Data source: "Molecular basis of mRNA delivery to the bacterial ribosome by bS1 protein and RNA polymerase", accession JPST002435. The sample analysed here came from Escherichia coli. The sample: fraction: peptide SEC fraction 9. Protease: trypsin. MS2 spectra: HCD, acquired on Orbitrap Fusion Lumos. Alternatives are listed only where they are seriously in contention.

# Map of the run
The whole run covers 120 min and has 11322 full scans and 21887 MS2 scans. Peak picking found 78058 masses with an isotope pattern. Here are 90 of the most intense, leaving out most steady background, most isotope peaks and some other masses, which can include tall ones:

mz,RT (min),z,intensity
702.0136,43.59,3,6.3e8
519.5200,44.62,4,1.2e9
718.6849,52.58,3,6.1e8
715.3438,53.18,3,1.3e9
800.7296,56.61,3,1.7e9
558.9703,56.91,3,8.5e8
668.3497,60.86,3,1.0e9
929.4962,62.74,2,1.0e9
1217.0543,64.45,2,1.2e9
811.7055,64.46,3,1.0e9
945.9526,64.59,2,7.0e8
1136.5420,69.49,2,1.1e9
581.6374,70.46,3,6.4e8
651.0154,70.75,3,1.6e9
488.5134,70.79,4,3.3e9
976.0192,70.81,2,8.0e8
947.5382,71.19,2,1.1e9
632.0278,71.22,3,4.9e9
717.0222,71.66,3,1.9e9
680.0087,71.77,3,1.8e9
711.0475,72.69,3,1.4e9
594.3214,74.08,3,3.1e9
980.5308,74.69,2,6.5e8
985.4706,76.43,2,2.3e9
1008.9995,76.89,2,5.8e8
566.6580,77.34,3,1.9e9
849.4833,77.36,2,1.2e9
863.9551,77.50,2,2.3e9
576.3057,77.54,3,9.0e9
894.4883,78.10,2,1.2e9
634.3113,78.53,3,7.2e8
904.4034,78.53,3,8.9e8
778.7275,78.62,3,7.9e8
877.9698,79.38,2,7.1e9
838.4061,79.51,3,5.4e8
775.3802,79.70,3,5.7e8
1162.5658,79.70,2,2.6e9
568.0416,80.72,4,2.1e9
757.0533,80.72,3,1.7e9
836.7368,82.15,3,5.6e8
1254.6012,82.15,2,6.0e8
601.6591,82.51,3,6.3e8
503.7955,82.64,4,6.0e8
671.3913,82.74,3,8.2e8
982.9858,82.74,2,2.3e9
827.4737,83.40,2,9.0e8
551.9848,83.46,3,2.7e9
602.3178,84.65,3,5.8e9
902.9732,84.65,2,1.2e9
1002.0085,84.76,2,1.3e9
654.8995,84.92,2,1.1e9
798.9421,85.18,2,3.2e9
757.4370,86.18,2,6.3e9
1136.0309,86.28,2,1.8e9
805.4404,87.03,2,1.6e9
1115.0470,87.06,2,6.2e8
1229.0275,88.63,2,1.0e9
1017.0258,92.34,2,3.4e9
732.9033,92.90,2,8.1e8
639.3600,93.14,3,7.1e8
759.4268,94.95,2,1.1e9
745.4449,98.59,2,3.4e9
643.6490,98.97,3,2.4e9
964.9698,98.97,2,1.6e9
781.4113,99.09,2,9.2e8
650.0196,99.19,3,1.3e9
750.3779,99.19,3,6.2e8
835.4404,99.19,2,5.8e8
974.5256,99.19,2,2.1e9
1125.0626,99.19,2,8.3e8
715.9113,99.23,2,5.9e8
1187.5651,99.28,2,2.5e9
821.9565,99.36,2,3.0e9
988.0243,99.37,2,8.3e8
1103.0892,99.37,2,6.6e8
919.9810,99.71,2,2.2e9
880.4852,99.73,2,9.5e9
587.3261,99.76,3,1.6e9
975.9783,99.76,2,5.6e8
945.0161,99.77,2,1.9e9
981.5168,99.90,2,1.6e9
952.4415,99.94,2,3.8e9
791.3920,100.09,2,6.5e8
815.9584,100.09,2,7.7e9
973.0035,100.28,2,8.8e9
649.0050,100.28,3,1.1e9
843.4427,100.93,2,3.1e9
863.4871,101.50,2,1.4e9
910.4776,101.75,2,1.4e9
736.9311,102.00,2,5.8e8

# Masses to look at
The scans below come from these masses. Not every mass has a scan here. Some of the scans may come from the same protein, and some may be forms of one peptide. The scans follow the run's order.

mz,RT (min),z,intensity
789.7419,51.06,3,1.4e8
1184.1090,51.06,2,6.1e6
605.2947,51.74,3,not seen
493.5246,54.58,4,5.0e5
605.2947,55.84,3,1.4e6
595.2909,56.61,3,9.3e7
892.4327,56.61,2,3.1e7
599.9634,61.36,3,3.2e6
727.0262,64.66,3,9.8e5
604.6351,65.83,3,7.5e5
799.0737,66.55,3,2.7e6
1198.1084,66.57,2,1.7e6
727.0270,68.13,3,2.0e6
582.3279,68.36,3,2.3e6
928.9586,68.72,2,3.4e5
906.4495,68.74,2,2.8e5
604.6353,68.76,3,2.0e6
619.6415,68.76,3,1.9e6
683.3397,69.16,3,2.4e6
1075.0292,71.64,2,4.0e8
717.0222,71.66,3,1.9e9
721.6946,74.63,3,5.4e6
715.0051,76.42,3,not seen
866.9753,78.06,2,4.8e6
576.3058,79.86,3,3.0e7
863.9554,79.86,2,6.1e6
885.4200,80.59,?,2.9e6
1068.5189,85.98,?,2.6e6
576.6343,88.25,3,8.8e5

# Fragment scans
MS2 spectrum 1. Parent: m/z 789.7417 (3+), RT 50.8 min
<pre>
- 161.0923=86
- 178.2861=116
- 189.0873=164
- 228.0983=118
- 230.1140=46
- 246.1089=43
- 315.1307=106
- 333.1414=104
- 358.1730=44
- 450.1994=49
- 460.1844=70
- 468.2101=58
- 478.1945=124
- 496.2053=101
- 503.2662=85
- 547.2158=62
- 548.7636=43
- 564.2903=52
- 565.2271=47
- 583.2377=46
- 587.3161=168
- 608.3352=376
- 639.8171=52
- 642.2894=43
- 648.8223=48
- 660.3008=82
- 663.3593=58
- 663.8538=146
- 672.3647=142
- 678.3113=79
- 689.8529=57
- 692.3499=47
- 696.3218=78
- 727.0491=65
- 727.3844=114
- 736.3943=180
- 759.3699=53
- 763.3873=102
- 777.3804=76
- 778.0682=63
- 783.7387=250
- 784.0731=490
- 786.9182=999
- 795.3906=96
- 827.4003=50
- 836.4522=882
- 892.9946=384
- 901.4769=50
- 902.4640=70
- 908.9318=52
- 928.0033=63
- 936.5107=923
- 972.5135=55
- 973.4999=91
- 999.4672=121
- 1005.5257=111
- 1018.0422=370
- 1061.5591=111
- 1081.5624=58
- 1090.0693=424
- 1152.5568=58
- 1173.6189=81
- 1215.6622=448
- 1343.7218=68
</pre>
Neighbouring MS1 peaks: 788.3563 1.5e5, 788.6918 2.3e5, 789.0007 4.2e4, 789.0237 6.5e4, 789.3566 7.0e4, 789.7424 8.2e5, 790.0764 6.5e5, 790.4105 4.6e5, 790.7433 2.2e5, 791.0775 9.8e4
Peaks accounted for:
- 161.0923: a2
- 189.0873: b2
- 228.0983: b3-H2O
- 230.1140: TQ internal
- 246.1089: b3
- 315.1307: b4-H2O
- 333.1414: b4
- 358.1730: TQQ internal
- 468.2101: a5
- 478.1945: b5-H2O
- 496.2053: b5
- 503.2662: y10++
- 564.2903: y5
- 565.2271: b6-H2O
- 583.2377: b6
- 608.3352: y12++
- 663.8538: y13-NH3++
- 672.3647: y13++
- 678.3113: b7-H2O
- 692.3499: y6
- 696.3218: b7
- 727.0491: y21+++
- 727.3844: y21+++ isotope
- 736.3943: y14++
- 763.3873: y7
- 777.3804: b8-H2O
- 783.7387: prec-H2O+++
- 784.0731: prec-NH3+++
- 786.9182: y15++
- 795.3906: b8
- 836.4522: y16++
- 892.9946: y17++
- 902.4640: b18++
- 928.0033: y18-NH3++
- 936.5107: y18++
- 1005.5257: y10
- 1018.0422: y19++
- 1061.5591: y20++
- 1081.5624: y21-NH3++
- 1090.0693: y21++
- 1152.5568: b11
- 1215.6622: y12
- 1343.7218: y13
Sequence: STGSYSLVTQQPLGGKAQFGGQR (99%)
Source protein: DNA-directed RNA polymerase subunit beta (rpoB, P0A8V4)

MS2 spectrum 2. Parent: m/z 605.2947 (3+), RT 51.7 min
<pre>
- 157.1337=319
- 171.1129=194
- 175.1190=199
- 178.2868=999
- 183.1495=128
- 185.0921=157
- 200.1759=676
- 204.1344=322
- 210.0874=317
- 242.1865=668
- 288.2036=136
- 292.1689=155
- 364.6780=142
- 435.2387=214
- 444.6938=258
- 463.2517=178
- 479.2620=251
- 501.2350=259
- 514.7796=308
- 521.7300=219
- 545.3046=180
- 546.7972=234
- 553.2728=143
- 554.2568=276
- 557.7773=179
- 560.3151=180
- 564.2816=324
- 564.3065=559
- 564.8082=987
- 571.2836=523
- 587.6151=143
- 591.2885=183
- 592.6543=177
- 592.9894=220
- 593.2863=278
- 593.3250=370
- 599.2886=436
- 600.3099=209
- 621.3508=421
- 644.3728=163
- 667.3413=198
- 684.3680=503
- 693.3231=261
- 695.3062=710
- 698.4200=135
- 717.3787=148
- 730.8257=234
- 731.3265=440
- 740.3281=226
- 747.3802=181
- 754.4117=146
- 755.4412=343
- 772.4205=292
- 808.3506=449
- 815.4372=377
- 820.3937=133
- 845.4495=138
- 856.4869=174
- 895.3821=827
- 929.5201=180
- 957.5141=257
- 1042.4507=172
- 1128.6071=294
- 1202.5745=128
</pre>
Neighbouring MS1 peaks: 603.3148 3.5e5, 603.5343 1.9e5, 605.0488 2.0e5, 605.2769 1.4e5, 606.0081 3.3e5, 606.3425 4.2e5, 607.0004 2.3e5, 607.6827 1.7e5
Peaks accounted for: nothing assigned
Sequence: no reliable match

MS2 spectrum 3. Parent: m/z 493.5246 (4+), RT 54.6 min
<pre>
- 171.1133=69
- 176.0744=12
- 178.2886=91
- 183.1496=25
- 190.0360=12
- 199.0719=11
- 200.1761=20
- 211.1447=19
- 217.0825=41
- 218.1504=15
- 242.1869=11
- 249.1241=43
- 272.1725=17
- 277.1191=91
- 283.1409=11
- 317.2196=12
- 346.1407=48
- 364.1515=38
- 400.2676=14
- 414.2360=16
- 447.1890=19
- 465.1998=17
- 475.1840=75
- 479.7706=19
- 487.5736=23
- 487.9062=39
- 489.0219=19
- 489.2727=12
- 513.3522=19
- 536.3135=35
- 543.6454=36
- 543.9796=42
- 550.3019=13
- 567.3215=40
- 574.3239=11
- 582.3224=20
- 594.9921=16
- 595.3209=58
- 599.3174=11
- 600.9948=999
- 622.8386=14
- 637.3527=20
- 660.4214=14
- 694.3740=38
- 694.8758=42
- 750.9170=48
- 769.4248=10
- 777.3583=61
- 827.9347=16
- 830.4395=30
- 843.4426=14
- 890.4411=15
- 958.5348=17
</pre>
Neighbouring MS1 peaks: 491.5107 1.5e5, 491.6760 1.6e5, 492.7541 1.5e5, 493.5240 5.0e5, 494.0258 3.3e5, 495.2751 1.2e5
Peaks accounted for:
- 171.1133: b2
- 218.1504: y2
- 242.1869: KI internal
- 317.2196: y3
- 414.2360: IGDK internal
- 479.7706: y8++
- 489.0219: prec-H2O++++
- 489.2727: prec-NH3++++
- 536.3135: y9++
- 543.6454: y14+++
- 543.9796: y14+++ isotope
- 567.3215: b6-NH3
- 574.3239: y5
- 600.9948: y16+++
- 637.3527: y11++
- 694.3740: y12++
- 694.8758: y12++ isotope
- 750.9170: y13++
- 769.4248: b8
- 827.9347: b15++
- 830.4395: y7
- 958.5348: y8
Sequence: GIGDKINAMLKQQQEVAK (99%)
Source protein: DNA-directed RNA polymerase subunit beta (rpoB, P0A8V4)

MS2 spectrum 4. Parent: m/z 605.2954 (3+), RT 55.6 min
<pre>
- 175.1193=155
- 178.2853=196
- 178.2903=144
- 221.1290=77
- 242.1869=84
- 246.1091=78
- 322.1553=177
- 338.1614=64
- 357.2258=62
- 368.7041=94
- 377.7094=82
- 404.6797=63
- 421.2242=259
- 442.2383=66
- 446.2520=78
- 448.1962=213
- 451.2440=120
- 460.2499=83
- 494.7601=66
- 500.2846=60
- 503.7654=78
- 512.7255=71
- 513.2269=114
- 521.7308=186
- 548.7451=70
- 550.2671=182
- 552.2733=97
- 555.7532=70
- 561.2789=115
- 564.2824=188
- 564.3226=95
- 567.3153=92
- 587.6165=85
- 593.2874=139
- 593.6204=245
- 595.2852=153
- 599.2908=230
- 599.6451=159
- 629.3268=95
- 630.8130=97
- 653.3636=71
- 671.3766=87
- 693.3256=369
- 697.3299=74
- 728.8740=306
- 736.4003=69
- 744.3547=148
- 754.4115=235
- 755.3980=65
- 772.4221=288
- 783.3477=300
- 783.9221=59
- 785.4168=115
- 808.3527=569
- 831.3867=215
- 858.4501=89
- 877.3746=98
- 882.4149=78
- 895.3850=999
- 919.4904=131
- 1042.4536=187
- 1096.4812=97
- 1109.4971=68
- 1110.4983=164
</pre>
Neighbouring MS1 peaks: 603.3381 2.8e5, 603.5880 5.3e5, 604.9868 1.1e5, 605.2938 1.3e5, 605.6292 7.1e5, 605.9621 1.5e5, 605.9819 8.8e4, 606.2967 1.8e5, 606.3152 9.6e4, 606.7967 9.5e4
Peaks accounted for:
- 175.1193: y1
- 322.1553: y2
- 338.1614: y5-H2O++
- 357.2258: y3-CH4SO
- 377.7094: b7-H2O++
- 404.6797: y6++
- 421.2242: y3
- 448.1962: y7++
- 451.2440: b8-H2O++
- 460.2499: b8++
- 494.7601: b9-H2O++
- 500.2846: y4-CH4SO
- 503.7654: b9++
- 512.7255: y8-H2O++
- 521.7308: y8++
- 552.2733: b10-H2O++
- 561.2789: b10++
- 564.2824: y4
- 567.3153: b5-NH3
- 599.2908: prec-H2O+++
- 629.3268: y5-CH4SO
- 653.3636: b6-H2O
- 671.3766: b6
- 693.3256: y5
- 697.3299: b12++
- 744.3547: y6-CH4SO
- 754.4115: b7-H2O
- 755.3980: b7-NH3
- 772.4221: b7
- 808.3527: y6
- 831.3867: y7-CH4SO
- 877.3746: y7-H2O
- 895.3850: y7
- 919.4904: b8
- 1042.4536: y8
Sequence: QKVDLSTFSDEE(me)VM(ox)R (45%); or QKVDLSTFSDE(me)EVM(ox)R (45%)
Positional isomers that this scan does not fully resolve.
Source protein: DNA-directed RNA polymerase subunit beta (rpoB, P0A8V4)

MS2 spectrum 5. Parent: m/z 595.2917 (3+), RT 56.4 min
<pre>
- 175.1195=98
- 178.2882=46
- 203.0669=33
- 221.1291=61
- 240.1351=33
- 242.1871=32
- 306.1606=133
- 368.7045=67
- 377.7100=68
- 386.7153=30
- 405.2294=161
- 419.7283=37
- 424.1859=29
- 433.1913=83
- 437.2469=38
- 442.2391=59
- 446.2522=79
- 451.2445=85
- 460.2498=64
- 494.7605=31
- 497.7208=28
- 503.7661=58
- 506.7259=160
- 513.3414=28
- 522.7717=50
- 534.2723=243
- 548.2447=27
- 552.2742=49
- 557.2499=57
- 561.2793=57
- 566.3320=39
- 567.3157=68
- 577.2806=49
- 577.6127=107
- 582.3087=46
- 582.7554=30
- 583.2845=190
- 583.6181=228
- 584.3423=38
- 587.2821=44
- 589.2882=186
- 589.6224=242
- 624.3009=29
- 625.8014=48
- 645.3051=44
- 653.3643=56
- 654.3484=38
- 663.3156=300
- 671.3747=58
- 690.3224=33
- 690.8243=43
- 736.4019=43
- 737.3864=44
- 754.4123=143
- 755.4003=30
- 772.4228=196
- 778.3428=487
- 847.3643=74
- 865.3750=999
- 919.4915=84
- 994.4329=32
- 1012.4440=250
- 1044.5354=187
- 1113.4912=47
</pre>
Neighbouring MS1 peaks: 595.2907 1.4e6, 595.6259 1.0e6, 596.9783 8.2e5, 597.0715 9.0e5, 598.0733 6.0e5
Peaks accounted for:
- 175.1195: y1
- 203.0669: SD internal
- 240.1351: b2-NH3
- 306.1606: y2
- 377.7100: b7-H2O++
- 386.7153: b7++
- 405.2294: y3
- 424.1859: y7-H2O++
- 433.1913: y7++
- 451.2445: b8-H2O++
- 460.2498: b8++
- 494.7605: b9-H2O++
- 497.7208: y8-H2O++
- 503.7661: b9++
- 506.7259: y8++
- 534.2723: y4
- 548.2447: y9-H2O++
- 552.2742: b10-H2O++
- 557.2499: y9++
- 561.2793: b10++
- 566.3320: b5-H2O
- 567.3157: b5-NH3
- 584.3423: b5
- 589.2882: prec-H2O+++
- 589.6224: prec-H2O+++ isotope
- 625.8014: b11++
- 645.3051: y5-H2O
- 653.3643: b6-H2O
- 654.3484: b6-NH3
- 663.3156: y5
- 671.3747: b6
- 690.3224: b12++
- 690.8243: b12++ isotope
- 754.4123: b7-H2O
- 755.4003: b7-NH3
- 772.4228: b7
- 778.3428: y6
- 847.3643: y7-H2O
- 865.3750: y7
- 919.4915: b8
- 994.4329: y8-H2O
- 1012.4440: y8
- 1113.4912: y9
Sequence: QKVDLSTFSDEEVMR (99%)
Source protein: DNA-directed RNA polymerase subunit beta (rpoB, P0A8V4)

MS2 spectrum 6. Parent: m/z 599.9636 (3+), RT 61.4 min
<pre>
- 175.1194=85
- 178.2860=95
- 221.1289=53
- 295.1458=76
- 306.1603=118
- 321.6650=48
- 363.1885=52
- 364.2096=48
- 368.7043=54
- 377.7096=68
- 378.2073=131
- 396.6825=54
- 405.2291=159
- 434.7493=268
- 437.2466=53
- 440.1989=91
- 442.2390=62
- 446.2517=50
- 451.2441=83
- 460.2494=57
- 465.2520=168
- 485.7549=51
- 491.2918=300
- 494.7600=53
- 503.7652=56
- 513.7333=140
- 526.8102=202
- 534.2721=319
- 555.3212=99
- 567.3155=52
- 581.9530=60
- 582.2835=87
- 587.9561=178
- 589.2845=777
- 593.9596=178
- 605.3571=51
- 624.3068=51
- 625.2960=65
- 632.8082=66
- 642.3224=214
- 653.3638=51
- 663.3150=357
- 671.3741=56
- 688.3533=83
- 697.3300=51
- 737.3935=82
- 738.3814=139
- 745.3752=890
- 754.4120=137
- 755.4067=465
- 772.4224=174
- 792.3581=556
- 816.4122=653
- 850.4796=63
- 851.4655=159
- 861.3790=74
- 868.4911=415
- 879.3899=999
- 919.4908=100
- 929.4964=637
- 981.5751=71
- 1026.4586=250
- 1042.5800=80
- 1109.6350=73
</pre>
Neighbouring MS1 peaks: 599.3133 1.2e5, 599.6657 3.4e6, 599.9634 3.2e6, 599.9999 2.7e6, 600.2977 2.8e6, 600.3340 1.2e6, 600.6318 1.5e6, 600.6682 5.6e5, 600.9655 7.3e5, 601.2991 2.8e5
Peaks accounted for: nothing assigned
Sequence: unassigned

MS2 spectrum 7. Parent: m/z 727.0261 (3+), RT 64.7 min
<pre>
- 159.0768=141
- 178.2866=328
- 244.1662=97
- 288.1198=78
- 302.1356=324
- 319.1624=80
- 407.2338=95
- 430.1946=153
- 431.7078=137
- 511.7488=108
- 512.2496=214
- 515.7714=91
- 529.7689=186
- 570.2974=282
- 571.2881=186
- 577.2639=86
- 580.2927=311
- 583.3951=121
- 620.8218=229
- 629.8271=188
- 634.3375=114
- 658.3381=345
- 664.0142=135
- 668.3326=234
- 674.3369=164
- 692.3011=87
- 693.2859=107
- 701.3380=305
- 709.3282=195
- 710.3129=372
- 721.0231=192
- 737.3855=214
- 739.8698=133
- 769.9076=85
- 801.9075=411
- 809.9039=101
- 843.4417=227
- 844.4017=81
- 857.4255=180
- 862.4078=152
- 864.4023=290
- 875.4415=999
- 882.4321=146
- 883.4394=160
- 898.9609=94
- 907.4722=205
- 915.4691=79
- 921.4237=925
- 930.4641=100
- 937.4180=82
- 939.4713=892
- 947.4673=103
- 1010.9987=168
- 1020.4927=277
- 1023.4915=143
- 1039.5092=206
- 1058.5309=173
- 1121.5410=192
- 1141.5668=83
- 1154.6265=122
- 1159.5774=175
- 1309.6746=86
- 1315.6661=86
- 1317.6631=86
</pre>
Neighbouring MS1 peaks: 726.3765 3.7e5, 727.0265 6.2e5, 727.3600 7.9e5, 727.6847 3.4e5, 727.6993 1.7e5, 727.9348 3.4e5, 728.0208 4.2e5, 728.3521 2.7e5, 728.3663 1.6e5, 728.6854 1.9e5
Peaks accounted for:
- 159.0768: b2
- 302.1356: b3
- 407.2338: y3
- 430.1946: b4
- 431.7078: b7++
- 529.7689: b9++
- 570.2974: y4
- 571.2881: b10-H2O++
- 577.2639: b5
- 580.2927: b10++
- 620.8218: b11-H2O++
- 629.8271: b11++
- 658.3381: b12++
- 674.3369: y16+++
- 701.3380: y5
- 721.0231: prec-H2O+++
- 737.3855: y12++
- 739.8698: b13++
- 769.9076: y13-CH4SO++
- 801.9075: y13++
- 843.4417: y14-CH4SO++
- 844.4017: b7-H2O
- 857.4255: y7-CH4SO
- 862.4078: b7
- 864.4023: y6
- 875.4415: y14++
- 907.4722: y15-CH4SO++
- 921.4237: y7
- 930.4641: y15-H2O++
- 939.4713: y15++
- 1010.9987: y16++
- 1020.4927: y8
- 1039.5092: y17++
- 1058.5309: b9
- 1121.5410: y9
- 1141.5668: b10-H2O
- 1159.5774: b10
- 1315.6661: b12
- 1317.6631: y11
Sequence: TGE(me)QFERPVTVGYMYM(ox)LK (90%)
Source protein: DNA-directed RNA polymerase subunit beta (rpoB, P0A8V4)

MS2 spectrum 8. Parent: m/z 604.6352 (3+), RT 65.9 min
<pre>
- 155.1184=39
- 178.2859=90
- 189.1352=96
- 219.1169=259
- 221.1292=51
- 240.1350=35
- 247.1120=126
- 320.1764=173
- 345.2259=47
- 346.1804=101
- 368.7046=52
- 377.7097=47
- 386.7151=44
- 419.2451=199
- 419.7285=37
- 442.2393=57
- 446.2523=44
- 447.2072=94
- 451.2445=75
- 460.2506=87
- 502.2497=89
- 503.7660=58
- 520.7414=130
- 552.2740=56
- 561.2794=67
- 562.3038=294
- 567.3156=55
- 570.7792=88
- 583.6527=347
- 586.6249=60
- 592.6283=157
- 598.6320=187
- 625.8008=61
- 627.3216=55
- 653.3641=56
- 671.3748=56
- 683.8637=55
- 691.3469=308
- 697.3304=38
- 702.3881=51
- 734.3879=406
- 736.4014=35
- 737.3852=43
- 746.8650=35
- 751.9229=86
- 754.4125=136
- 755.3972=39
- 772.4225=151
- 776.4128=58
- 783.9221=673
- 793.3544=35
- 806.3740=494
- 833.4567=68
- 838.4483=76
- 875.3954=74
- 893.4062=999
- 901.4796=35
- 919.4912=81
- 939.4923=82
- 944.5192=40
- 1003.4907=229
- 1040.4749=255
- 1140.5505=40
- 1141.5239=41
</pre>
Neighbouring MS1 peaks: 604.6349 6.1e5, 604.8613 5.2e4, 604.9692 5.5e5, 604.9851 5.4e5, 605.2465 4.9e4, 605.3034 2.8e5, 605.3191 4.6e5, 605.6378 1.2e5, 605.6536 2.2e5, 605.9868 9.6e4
Against scan 5, this peptide measures about 28.03 Da heavier. Shared peaks include that scan's b6, b7, b7++, b8, b8++, b9++, b10++ and b11++. Moved by the same mass, divided by the ion's charge: scan 5's y4 to 562.3038, y5 to 691.3469, y6 to 806.3740, y7 to 893.4062, y7++ to 447.2072.
Peaks accounted for:
- 189.1352: y1
- 240.1350: b2-NH3
- 320.1764: y2
- 346.1804: y5++
- 377.7097: b7-H2O++
- 386.7151: b7++
- 419.2451: y3
- 447.2072: y7++
- 451.2445: b8-H2O++
- 460.2506: b8++
- 503.7660: b9++
- 520.7414: y8++
- 552.2740: b10-H2O++
- 561.2794: b10++
- 562.3038: y4
- 567.3156: b5-NH3
- 598.6320: prec-H2O+++
- 625.8008: b11++
- 653.3641: b6-H2O
- 671.3748: b6
- 691.3469: y5
- 697.3304: b12++
- 746.8650: b13++
- 754.4125: b7-H2O
- 755.3972: b7-NH3
- 772.4225: b7
- 806.3740: y6
- 875.3954: y7-H2O
- 893.4062: y7
- 901.4796: b8-H2O
- 919.4912: b8
- 1040.4749: y8
- 1141.5239: y9
Sequence: QKVDLSTFSDEE(me)VMR(me) (90%)
Source protein: DNA-directed RNA polymerase subunit beta (rpoB, P0A8V4)

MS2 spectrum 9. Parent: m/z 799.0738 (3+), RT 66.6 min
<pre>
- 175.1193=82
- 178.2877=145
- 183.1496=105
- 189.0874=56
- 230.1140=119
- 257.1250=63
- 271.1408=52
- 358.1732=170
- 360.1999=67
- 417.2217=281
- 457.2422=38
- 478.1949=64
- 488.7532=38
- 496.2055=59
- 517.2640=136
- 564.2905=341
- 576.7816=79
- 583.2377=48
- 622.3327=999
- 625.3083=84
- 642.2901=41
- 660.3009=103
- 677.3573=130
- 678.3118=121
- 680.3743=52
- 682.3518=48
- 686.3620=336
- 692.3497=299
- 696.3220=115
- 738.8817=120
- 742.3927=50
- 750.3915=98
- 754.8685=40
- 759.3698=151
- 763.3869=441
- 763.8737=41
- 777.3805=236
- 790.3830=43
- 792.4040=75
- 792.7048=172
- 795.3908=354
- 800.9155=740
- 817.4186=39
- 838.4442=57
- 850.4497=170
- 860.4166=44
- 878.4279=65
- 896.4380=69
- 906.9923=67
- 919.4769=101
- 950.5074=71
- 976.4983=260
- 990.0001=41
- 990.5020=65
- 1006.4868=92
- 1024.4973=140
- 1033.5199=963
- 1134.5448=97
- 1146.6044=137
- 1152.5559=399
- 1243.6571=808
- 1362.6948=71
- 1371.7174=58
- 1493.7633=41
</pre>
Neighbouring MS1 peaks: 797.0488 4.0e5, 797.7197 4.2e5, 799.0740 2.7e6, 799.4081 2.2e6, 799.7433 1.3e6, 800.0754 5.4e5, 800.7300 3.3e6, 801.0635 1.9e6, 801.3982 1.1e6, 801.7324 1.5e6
Compared with scan 1, this peptide measures about 28.00 Da heavier. The peaks in common include that scan's b5, b6, b7, b8, b11, y5, y6 and y7. Moved by the same mass, divided by the ion's charge: that scan's y10 to 1033.5199, y10++ to 517.2640, y12 to 1243.6571, y12++ to 622.3327, y13 to 1371.7174.
Peaks accounted for:
- 175.1193: y1
- 189.0874: b2
- 230.1140: TQ internal
- 257.1250: QQ internal
- 271.1408: GGK(fo) internal
- 358.1732: TQQ internal
- 360.1999: y3
- 417.2217: y4
- 457.2422: VTQQ internal
- 478.1949: b5-H2O
- 488.7532: y9++
- 496.2055: b5
- 517.2640: y10++
- 564.2905: y5
- 583.2377: b6
- 622.3327: y12++
- 678.3118: b7-H2O
- 686.3620: y13++
- 692.3497: y6
- 696.3220: b7
- 750.3915: y14++
- 763.3869: y7
- 777.3805: b8-H2O
- 792.4040: y15-NH3++
- 795.3908: b8
- 800.9155: y15++
- 850.4497: y16++
- 878.4279: b9-H2O
- 896.4380: b9
- 906.9923: y17++
- 919.4769: y8
- 950.5074: y18++
- 976.4983: y9
- 990.0001: b19++
- 990.5020: b19++ isotope
- 1006.4868: b10-H2O
- 1024.4973: b10
- 1033.5199: y10
- 1134.5448: b11-H2O
- 1146.6044: y11
- 1152.5559: b11
- 1243.6571: y12
- 1362.6948: b13
- 1371.7174: y13
Sequence: STGSYSLVTQQPLGGK(fo)AQFGGQR (90%)
Source protein: DNA-directed RNA polymerase subunit beta (rpoB, P0A8V4)

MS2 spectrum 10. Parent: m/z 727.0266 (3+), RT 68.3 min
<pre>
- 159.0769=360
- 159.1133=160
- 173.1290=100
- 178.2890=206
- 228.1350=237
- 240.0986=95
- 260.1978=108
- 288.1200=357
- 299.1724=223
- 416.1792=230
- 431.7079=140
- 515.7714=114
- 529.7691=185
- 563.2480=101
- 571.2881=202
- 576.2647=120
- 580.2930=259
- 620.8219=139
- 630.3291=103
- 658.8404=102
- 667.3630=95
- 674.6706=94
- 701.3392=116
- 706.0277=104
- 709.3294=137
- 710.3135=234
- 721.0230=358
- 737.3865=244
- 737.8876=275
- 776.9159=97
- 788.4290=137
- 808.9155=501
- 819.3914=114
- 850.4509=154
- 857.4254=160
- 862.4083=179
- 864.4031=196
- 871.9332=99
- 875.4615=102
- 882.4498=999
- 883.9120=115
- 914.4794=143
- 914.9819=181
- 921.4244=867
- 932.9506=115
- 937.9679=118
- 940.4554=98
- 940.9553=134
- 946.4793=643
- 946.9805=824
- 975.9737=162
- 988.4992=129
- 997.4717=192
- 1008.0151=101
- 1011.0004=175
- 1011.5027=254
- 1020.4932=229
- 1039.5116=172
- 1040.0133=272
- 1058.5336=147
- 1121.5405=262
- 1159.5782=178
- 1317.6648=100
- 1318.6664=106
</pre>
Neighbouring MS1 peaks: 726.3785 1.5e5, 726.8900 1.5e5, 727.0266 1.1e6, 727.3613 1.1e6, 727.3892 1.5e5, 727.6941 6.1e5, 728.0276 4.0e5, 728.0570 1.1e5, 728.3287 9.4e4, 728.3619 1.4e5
The same precursor as scan 7, but 4 min later. A modification may sit on another residue here, which would move the fragments between the two sites. The peaks in common include scan 7's y6, y7, y8, y9, y11, y12++, y16++ and y17++.
Peaks accounted for:
- 159.0769: b2
- 260.1978: y2
- 288.1200: b3
- 416.1792: b4
- 431.7079: b7++
- 529.7691: b9++
- 563.2480: b5
- 571.2881: b10-H2O++
- 580.2930: b10++
- 620.8219: b11-H2O++
- 701.3392: y5
- 721.0230: prec-H2O+++
- 737.3865: y12++
- 737.8876: y12++ isotope
- 776.9159: y13-CH4SO++
- 808.9155: y13++
- 850.4509: y14-CH4SO++
- 857.4254: y7-CH4SO
- 862.4083: b7
- 864.4031: y6
- 882.4498: y14++
- 914.4794: y15-CH4SO++
- 914.9819: y15-CH4SO++ isotope
- 921.4244: y7
- 937.9679: y15-NH3++
- 946.4793: y15++
- 946.9805: y15++ isotope
- 1011.0004: y16++
- 1011.5027: y16++ isotope
- 1020.4932: y8
- 1039.5116: y17++
- 1040.0133: y17++ isotope
- 1058.5336: b9
- 1121.5405: y9
- 1159.5782: b10
- 1317.6648: y11
- 1318.6664: y11 isotope
Sequence: TGEQFE(me)RPVTVGYMYM(ox)LK (65%); or TGEQFE(me)RPVTVGYM(ox)YMLK (20%)
Positional isomers that this scan does not fully resolve.
Source protein: DNA-directed RNA polymerase subunit beta (rpoB, P0A8V4)

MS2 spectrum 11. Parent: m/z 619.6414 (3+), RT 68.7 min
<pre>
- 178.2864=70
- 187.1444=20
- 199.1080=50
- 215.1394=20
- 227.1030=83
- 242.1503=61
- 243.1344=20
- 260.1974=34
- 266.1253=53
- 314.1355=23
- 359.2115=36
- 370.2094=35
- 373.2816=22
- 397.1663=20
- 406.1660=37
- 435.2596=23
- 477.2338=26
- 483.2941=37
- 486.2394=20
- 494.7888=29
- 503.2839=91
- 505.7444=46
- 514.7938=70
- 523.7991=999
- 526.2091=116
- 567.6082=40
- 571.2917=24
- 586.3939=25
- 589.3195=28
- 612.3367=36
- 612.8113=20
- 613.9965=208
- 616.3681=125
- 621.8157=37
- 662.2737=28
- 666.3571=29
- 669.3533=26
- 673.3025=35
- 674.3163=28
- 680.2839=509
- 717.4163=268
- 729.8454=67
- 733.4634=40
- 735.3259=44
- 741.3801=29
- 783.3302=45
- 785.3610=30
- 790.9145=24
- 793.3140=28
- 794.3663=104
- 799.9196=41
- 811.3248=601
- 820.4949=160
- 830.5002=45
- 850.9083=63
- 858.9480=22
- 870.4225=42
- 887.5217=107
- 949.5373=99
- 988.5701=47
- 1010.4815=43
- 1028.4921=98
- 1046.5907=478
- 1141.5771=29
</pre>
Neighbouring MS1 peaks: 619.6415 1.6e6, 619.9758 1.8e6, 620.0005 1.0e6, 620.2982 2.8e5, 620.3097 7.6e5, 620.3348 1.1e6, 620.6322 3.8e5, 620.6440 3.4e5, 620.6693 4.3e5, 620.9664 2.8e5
Peaks accounted for:
- 187.1444: y3++
- 199.1080: EP-CO internal
- 227.1030: EP internal
- 260.1974: y2
- 266.1253: b2
- 314.1355: PES internal
- 373.2816: y3
- 397.1663: b3
- 406.1660: b7++
- 514.7938: y9-H2O++
- 523.7991: y9++
- 526.2091: b4
- 586.3939: y5
- 589.3195: y10++
- 662.2737: b6-H2O
- 666.3571: y12++
- 674.3163: PESFNV internal
- 680.2839: b6
- 733.4634: y6
- 783.3302: a7
- 793.3140: b7-H2O
- 811.3248: b7
- 820.4949: y7
- 949.5373: y8
- 1046.5907: y9
Sequence: HQMEPGMPESFNVLLK (99%)
Source protein: DNA-directed RNA polymerase subunit beta (rpoB, P0A8V4)

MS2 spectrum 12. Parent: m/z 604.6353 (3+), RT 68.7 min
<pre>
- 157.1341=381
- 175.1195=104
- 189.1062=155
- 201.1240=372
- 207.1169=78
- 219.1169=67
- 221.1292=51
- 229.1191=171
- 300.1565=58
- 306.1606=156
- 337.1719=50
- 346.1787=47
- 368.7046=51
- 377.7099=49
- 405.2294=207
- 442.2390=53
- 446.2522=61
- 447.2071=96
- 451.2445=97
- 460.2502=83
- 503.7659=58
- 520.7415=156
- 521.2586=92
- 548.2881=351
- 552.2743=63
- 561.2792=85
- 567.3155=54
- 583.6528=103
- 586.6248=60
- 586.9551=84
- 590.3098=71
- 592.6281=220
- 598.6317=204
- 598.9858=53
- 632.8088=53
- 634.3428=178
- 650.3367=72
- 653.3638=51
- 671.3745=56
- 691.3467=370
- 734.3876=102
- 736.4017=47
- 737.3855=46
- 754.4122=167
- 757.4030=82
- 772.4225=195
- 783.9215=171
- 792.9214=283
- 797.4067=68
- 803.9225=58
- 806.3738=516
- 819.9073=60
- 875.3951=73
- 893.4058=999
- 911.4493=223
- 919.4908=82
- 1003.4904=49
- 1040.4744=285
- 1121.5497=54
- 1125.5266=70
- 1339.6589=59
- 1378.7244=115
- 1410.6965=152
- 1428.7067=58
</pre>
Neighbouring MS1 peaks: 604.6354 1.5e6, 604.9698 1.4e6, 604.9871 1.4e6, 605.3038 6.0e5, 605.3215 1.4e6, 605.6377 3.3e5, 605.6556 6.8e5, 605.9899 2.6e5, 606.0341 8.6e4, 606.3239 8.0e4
The same precursor as scan 8, but 3 min later. A modification may sit on another residue here, which would move the fragments between the two sites. Shared peaks include scan 8's b10++, y5, y5++, y6, y7, y7++, y8 and y8++.
Peaks accounted for:
- 175.1195: y1
- 201.1240: LS internal
- 229.1191: DL internal
- 306.1606: y2
- 337.1719: y5-H2O++
- 346.1787: y5++
- 377.7099: b7-H2O++
- 405.2294: y3
- 447.2071: y7++
- 451.2445: b8-H2O++
- 460.2502: b8++
- 503.7659: b9++
- 520.7415: y8++
- 548.2881: y4
- 552.2743: b10-H2O++
- 561.2792: b10++
- 567.3155: b5-NH3
- 598.6317: prec-H2O+++
- 632.8088: b11++
- 653.3638: b6-H2O
- 671.3745: b6
- 691.3467: y5
- 754.4122: b7-H2O
- 772.4225: b7
- 806.3738: y6
- 875.3951: y7-H2O
- 893.4058: y7
- 919.4908: b8
- 1040.4744: y8
- 1121.5497: b10
Sequence: QKVDLSTFSDE(me)E(me)VMR (90%)
Source protein: DNA-directed RNA polymerase subunit beta (rpoB, P0A8V4)

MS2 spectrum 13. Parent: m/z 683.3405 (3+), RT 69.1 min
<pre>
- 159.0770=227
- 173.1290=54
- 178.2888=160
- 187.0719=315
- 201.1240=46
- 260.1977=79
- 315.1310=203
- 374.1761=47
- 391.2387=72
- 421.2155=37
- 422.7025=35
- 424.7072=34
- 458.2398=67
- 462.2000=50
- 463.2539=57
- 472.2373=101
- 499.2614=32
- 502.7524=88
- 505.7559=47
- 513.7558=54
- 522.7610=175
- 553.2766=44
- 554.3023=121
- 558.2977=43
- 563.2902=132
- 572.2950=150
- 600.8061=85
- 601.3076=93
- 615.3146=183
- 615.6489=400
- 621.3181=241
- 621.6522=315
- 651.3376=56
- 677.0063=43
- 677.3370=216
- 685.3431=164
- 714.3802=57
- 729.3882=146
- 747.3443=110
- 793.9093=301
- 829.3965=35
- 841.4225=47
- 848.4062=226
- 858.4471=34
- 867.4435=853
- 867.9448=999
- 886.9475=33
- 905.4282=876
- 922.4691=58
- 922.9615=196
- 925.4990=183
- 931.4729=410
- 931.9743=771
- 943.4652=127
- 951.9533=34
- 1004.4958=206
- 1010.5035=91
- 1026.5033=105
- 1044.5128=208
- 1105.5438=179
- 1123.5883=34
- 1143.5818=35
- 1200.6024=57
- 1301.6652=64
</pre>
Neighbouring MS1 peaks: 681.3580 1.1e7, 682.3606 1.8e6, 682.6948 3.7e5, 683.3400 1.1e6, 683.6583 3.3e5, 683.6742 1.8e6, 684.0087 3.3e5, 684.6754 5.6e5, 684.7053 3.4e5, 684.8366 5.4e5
Peaks accounted for:
- 159.0770: a2
- 173.1290: VT-CO internal
- 187.0719: b2
- 201.1240: VT internal
- 260.1977: y2
- 315.1310: b3
- 374.1761: b6++
- 391.2387: y3
- 422.7025: b7++
- 424.7072: y6++
- 462.2000: b4
- 472.2373: b8++
- 502.7524: y8++
- 513.7558: b9-H2O++
- 522.7610: b9++
- 553.2766: y9++
- 554.3023: y4
- 563.2902: b10-H2O++
- 572.2950: b10++
- 600.8061: b11++
- 601.3076: b11++ isotope
- 621.3181: y15+++
- 621.6522: y15+++ isotope
- 651.3376: y11++
- 677.3370: prec-H2O+++
- 685.3431: y5
- 729.3882: y12++
- 747.3443: b6
- 793.9093: y13++
- 829.3965: b14++
- 848.4062: y6
- 867.4435: y14++
- 867.9448: y14++ isotope
- 905.4282: y7
- 922.4691: y15-H2O++
- 922.9615: y15-NH3++
- 931.4729: y15++
- 931.9743: y15++ isotope
- 943.4652: b8
- 1004.4958: y8
- 1026.5033: b9-H2O
- 1044.5128: b9
- 1105.5438: y9
- 1143.5818: b10
- 1200.6024: b11
- 1301.6652: y11
Sequence: GEQFERPVTVGYMYMLK (99%)
Source protein: DNA-directed RNA polymerase subunit beta (rpoB, P0A8V4)

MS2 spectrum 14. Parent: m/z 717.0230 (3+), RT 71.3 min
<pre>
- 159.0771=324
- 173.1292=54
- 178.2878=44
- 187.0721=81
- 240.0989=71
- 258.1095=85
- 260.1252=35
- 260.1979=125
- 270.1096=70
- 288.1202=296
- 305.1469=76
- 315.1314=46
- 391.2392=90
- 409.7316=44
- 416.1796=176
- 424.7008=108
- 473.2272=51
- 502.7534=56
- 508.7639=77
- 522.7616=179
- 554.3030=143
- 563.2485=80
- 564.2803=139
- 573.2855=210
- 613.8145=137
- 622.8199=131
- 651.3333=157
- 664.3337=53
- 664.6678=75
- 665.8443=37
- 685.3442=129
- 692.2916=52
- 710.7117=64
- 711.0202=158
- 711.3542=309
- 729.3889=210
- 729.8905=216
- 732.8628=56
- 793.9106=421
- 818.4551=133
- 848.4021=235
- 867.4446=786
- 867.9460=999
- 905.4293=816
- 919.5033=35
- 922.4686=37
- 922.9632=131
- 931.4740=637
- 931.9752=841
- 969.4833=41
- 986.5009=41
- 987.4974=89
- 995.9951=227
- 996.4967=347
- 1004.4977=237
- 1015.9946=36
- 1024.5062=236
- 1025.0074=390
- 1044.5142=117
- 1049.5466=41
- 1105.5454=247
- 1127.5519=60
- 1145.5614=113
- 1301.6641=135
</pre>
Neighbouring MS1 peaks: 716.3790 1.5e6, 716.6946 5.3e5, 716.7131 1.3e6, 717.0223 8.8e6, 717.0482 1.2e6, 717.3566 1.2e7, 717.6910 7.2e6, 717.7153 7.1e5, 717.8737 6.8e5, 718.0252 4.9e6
Compared with scan 13, the neutral mass is about 101.05 Da heavier. Shared peaks include that scan's y7, y8, y8++, y9, y12++, y13++, y14++ and y15++. Moved by the same mass, divided by the ion's charge: that scan's b2 to 288.1202 (b3 here), b3 to 416.1796 (b4 here), b4 to 563.2485 (b5 here), b6++ to 424.7008 (b7++ here), b7++ to 473.2272 (b8++ here).
Peaks accounted for:
- 159.0771: b2
- 187.0721: GE internal
- 240.0989: EQ-H2O internal
- 258.1095: EQ internal
- 260.1252: a3
- 260.1979: y2
- 270.1096: b3-H2O
- 288.1202: b3
- 315.1314: GEQ internal
- 391.2392: y3
- 416.1796: b4
- 424.7008: b7++
- 473.2272: b8++
- 502.7534: y8++
- 522.7616: b9++
- 554.3030: y4
- 563.2485: b5
- 564.2803: b10-H2O++
- 573.2855: b10++
- 613.8145: b11-H2O++
- 622.8199: b11++
- 651.3333: b12++
- 664.3337: y16+++
- 664.6678: y16+++ isotope
- 685.3442: y5
- 692.2916: b6
- 711.0202: prec-H2O+++
- 711.3542: prec-NH3+++
- 729.3889: y12++
- 729.8905: y12++ isotope
- 732.8628: b13++
- 793.9106: y13++
- 867.4446: y14++
- 867.9460: y14++ isotope
- 905.4293: y7
- 922.4686: y15-H2O++
- 922.9632: y15-NH3++
- 931.4740: y15++
- 931.9752: y15++ isotope
- 995.9951: y16++
- 996.4967: y16++ isotope
- 1004.4977: y8
- 1015.9946: y17-NH3++
- 1024.5062: y17++
- 1025.0074: y17++ isotope
- 1044.5142: b9
- 1105.5454: y9
- 1127.5519: b10-H2O
- 1145.5614: b10
- 1301.6641: b12
Sequence: TGEQFERPVTVGYMYMLK (99%)
Source protein: DNA-directed RNA polymerase subunit beta (rpoB, P0A8V4)

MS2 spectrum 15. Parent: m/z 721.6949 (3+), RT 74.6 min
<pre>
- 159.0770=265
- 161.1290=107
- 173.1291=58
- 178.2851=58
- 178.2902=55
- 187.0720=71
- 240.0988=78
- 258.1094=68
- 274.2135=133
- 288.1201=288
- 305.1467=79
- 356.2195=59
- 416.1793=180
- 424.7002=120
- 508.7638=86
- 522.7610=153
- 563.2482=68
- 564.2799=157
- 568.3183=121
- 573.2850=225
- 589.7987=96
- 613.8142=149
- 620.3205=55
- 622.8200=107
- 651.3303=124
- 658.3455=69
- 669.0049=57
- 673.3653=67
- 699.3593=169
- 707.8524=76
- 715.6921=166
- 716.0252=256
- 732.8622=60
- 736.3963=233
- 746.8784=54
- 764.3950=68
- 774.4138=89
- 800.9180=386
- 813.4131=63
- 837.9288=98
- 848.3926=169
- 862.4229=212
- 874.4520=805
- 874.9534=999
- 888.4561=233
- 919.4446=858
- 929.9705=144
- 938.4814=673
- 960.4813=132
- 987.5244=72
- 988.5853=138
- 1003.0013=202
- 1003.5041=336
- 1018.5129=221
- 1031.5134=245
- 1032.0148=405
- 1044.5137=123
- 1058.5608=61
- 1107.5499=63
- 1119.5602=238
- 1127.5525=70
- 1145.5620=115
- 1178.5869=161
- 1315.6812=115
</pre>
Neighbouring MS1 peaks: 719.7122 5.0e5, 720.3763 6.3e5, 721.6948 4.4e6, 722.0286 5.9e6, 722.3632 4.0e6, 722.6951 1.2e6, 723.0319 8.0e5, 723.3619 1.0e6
Peaks accounted for: nothing assigned
Sequence: unknown

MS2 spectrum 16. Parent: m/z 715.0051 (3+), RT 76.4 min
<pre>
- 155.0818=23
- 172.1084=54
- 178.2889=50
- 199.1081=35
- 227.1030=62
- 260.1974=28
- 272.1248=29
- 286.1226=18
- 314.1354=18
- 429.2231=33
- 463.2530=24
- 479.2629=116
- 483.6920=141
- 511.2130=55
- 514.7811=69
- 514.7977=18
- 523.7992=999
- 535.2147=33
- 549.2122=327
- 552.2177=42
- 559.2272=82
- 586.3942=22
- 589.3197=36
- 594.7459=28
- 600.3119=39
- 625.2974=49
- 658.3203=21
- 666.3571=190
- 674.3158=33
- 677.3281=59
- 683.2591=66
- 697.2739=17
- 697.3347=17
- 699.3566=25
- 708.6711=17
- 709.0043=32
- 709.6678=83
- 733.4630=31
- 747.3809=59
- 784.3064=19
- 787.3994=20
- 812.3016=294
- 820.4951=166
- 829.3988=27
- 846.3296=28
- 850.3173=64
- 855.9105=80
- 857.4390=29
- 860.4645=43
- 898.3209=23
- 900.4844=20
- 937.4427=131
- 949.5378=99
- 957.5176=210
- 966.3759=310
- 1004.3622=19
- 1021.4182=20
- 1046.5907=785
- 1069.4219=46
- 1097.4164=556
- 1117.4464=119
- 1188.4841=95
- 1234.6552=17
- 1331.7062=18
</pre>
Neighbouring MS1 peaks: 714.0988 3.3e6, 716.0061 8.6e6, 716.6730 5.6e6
Compared with scan 11, this peptide measures about 286.09 Da heavier. The peaks in common include that scan's y5, y6, y7, y8, y9, y9++, y10++ and y12++. Shifted by that mass: scan 11's b2 to 552.2177 (b5 here), b3 to 683.2591 (b6 here), b4 to 812.3016 (b7 here), b6 to 966.3759 (b9 here), b7 to 1097.4164 (b10 here).
Peaks accounted for:
- 155.0818: PG internal
- 199.1081: EP-CO internal
- 227.1030: EP internal
- 260.1974: y2
- 286.1226: PGM internal
- 314.1354: PES internal
- 483.6920: b9++
- 511.2130: NHQM internal
- 514.7977: y9-H2O++
- 523.7992: y9++
- 549.2122: b10++
- 552.2177: b5
- 586.3942: y5
- 589.3197: y10++
- 666.3571: y12++
- 674.3158: PESFNV internal
- 683.2591: b6
- 709.0043: prec-H2O+++
- 733.4630: y6
- 784.3064: a7
- 787.3994: y14-H2O++
- 812.3016: b7
- 820.4951: y7
- 949.5378: y8
- 966.3759: b9
- 1046.5907: y9
- 1069.4219: a10
- 1097.4164: b10
- 1234.6552: y11
- 1331.7062: y12
Sequence: DGNHQMEPGMPESFNVLLK (99%)
Source protein: DNA-directed RNA polymerase subunit beta (rpoB, P0A8V4)

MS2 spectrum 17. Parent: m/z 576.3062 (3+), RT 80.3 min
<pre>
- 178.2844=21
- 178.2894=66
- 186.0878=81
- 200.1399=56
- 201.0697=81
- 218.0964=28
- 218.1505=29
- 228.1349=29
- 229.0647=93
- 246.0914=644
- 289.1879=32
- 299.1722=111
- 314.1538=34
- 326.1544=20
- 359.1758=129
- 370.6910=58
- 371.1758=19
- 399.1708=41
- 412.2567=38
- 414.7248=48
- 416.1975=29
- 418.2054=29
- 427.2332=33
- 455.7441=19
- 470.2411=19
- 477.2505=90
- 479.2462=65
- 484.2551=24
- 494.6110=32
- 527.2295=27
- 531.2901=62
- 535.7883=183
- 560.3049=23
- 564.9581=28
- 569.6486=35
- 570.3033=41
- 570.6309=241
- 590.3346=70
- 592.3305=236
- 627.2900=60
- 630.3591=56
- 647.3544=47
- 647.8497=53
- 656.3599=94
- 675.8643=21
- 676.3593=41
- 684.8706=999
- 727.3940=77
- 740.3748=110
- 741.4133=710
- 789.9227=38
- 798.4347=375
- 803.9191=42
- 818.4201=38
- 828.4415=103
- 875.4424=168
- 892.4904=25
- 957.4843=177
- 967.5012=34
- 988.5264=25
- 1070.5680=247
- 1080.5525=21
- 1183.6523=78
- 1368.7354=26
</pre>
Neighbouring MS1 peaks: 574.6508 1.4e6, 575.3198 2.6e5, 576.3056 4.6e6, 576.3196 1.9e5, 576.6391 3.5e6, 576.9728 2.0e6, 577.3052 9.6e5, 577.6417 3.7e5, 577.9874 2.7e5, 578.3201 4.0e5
Peaks accounted for:
- 186.0878: GQ internal
- 200.1399: y2-H2O
- 218.0964: a2
- 218.1505: y2
- 228.1349: NI internal
- 229.0647: b2-NH3
- 246.0914: b2
- 289.1879: y3
- 299.1722: IGQ internal
- 359.1758: b3
- 399.1708: b4-NH3
- 412.2567: IGQI internal
- 414.7248: y8++
- 416.1975: b4
- 470.2411: y9-H2O++
- 477.2505: y5
- 479.2462: y9++
- 494.6110: y14+++
- 527.2295: b5-NH3
- 535.7883: y10++
- 570.3033: prec-H2O+++
- 570.6309: prec-NH3+++
- 590.3346: y6
- 592.3305: y11++
- 647.3544: y12-H2O++
- 647.8497: y12-NH3++
- 656.3599: y12++
- 675.8643: y13-H2O++
- 676.3593: y13-NH3++
- 684.8706: y13++
- 727.3940: y7
- 741.4133: y14++
- 789.9227: y15-NH3++
- 798.4347: y15++
- 828.4415: y8
- 957.4843: y9
- 1070.5680: y10
- 1183.6523: y11
- 1368.7354: y13
Sequence: MNIGQILETHLGMAAK (99%)
Source protein: DNA-directed RNA polymerase subunit beta (rpoB, P0A8V4)

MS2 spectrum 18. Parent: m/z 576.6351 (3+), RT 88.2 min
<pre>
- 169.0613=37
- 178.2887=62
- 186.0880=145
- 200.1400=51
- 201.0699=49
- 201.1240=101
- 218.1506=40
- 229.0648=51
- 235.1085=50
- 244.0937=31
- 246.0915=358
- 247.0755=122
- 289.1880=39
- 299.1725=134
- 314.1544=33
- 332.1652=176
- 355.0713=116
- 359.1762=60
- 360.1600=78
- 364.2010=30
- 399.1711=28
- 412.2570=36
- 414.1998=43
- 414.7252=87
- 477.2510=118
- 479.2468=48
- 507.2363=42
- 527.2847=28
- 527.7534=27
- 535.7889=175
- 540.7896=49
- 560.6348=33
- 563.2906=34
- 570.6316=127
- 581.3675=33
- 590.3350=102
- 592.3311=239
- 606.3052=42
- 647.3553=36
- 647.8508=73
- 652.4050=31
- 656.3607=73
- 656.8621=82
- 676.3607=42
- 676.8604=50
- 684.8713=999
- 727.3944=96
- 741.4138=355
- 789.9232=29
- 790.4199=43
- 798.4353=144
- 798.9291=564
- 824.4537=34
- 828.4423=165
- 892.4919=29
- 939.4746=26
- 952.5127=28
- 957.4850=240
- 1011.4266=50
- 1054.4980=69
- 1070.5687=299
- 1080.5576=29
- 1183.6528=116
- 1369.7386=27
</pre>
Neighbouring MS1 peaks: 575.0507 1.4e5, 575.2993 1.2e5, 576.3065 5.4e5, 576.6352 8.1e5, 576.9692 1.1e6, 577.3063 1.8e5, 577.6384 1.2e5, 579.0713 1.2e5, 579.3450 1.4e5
Against scan 17, the neutral mass is about 0.99 Da heavier. Recurring here: that scan's y9++, y10, y10++, y11, y11++, y12++, y13++ and y14++. Moved by the same mass, divided by the ion's charge: scan 17's b2 to 247.0755, b3 to 360.1600, y15++ to 798.9291.
Peaks accounted for:
- 186.0880: GQ internal
- 200.1400: y2-H2O
- 201.1240: y2-NH3
- 218.1506: y2
- 229.0648: b2-H2O
- 247.0755: b2
- 289.1880: y3
- 299.1725: IGQ internal
- 332.1652: a3
- 360.1600: b3
- 364.2010: y7++
- 399.1711: b4-H2O
- 412.2570: IGQI internal
- 414.1998: N(deam)IGQ internal
- 414.7252: y8++
- 477.2510: y5
- 479.2468: y9++
- 535.7889: y10++
- 570.6316: prec-H2O+++
- 590.3350: y6
- 592.3311: y11++
- 647.3553: y12-H2O++
- 647.8508: y12-NH3++
- 656.3607: y12++
- 656.8621: y12++ isotope
- 676.3607: y13-NH3++
- 676.8604: y13-NH3++ isotope
- 684.8713: y13++
- 727.3944: y7
- 741.4138: y14++
- 789.9232: y15-H2O++
- 790.4199: y15-NH3++
- 798.9291: y15++
- 828.4423: y8
- 939.4746: y9-H2O
- 957.4850: y9
- 1070.5687: y10
- 1183.6528: y11
Sequence: MN(deam)IGQILETHLGMAAK (90%); or MNIGQILETHLGMAAK selected as M+1 (5%)
Deamidation and a 13C precursor both add about 1 Da.
Source protein: DNA-directed RNA polymerase subunit beta (rpoB, P0A8V4)

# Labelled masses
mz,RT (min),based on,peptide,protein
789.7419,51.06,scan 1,STGSYSLVTQQPLGGKAQFGGQR,rpoB
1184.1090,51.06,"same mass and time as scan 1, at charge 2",STGSYSLVTQQPLGGKAQFGGQR,rpoB
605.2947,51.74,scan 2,no label,-
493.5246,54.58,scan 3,GIGDKINAMLKQQQEVAK,rpoB
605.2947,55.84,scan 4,QKVDLSTFSDEE(me)VM(ox)R (site uncertain),rpoB
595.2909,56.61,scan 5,QKVDLSTFSDEEVMR,rpoB
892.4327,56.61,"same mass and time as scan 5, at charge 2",QKVDLSTFSDEEVMR,rpoB
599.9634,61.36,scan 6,no label,-
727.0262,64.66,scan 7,TGE(me)QFERPVTVGYMYM(ox)LK,rpoB
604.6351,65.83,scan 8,QKVDLSTFSDEE(me)VMR(me),rpoB
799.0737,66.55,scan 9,STGSYSLVTQQPLGGK(fo)AQFGGQR,rpoB
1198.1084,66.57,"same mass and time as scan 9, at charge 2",STGSYSLVTQQPLGGK(fo)AQFGGQR,rpoB
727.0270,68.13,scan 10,TGEQFE(me)RPVTVGYMYM(ox)LK (site uncertain),rpoB
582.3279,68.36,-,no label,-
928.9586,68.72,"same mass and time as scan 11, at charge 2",HQMEPGMPESFNVLLK,rpoB
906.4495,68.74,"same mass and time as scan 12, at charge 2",QKVDLSTFSDE(me)E(me)VMR,rpoB
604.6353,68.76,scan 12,QKVDLSTFSDE(me)E(me)VMR,rpoB
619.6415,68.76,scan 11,HQMEPGMPESFNVLLK,rpoB
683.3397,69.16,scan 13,GEQFERPVTVGYMYMLK,rpoB
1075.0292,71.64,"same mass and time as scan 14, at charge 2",TGEQFERPVTVGYMYMLK,rpoB
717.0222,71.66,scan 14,TGEQFERPVTVGYMYMLK,rpoB
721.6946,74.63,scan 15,no label,-
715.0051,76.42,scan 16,DGNHQMEPGMPESFNVLLK,rpoB
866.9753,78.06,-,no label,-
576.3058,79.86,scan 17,MNIGQILETHLGMAAK,rpoB
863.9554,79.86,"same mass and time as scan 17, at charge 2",MNIGQILETHLGMAAK,rpoB
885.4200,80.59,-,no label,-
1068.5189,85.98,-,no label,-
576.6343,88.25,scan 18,MN(deam)IGQILETHLGMAAK,rpoB

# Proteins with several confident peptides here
- Scans 1, 3, 4, 5, 7, 8, 9, 10, 11, 12, 13, 14, 16, 17 and 18: 8 peptides of DNA-directed RNA polymerase subunit beta (rpoB, P0A8V4). These scans cover residues 1107-1140, 1157-1171, 1217-1234, 1247-1269 and 1310-1328 of its 1342 residues.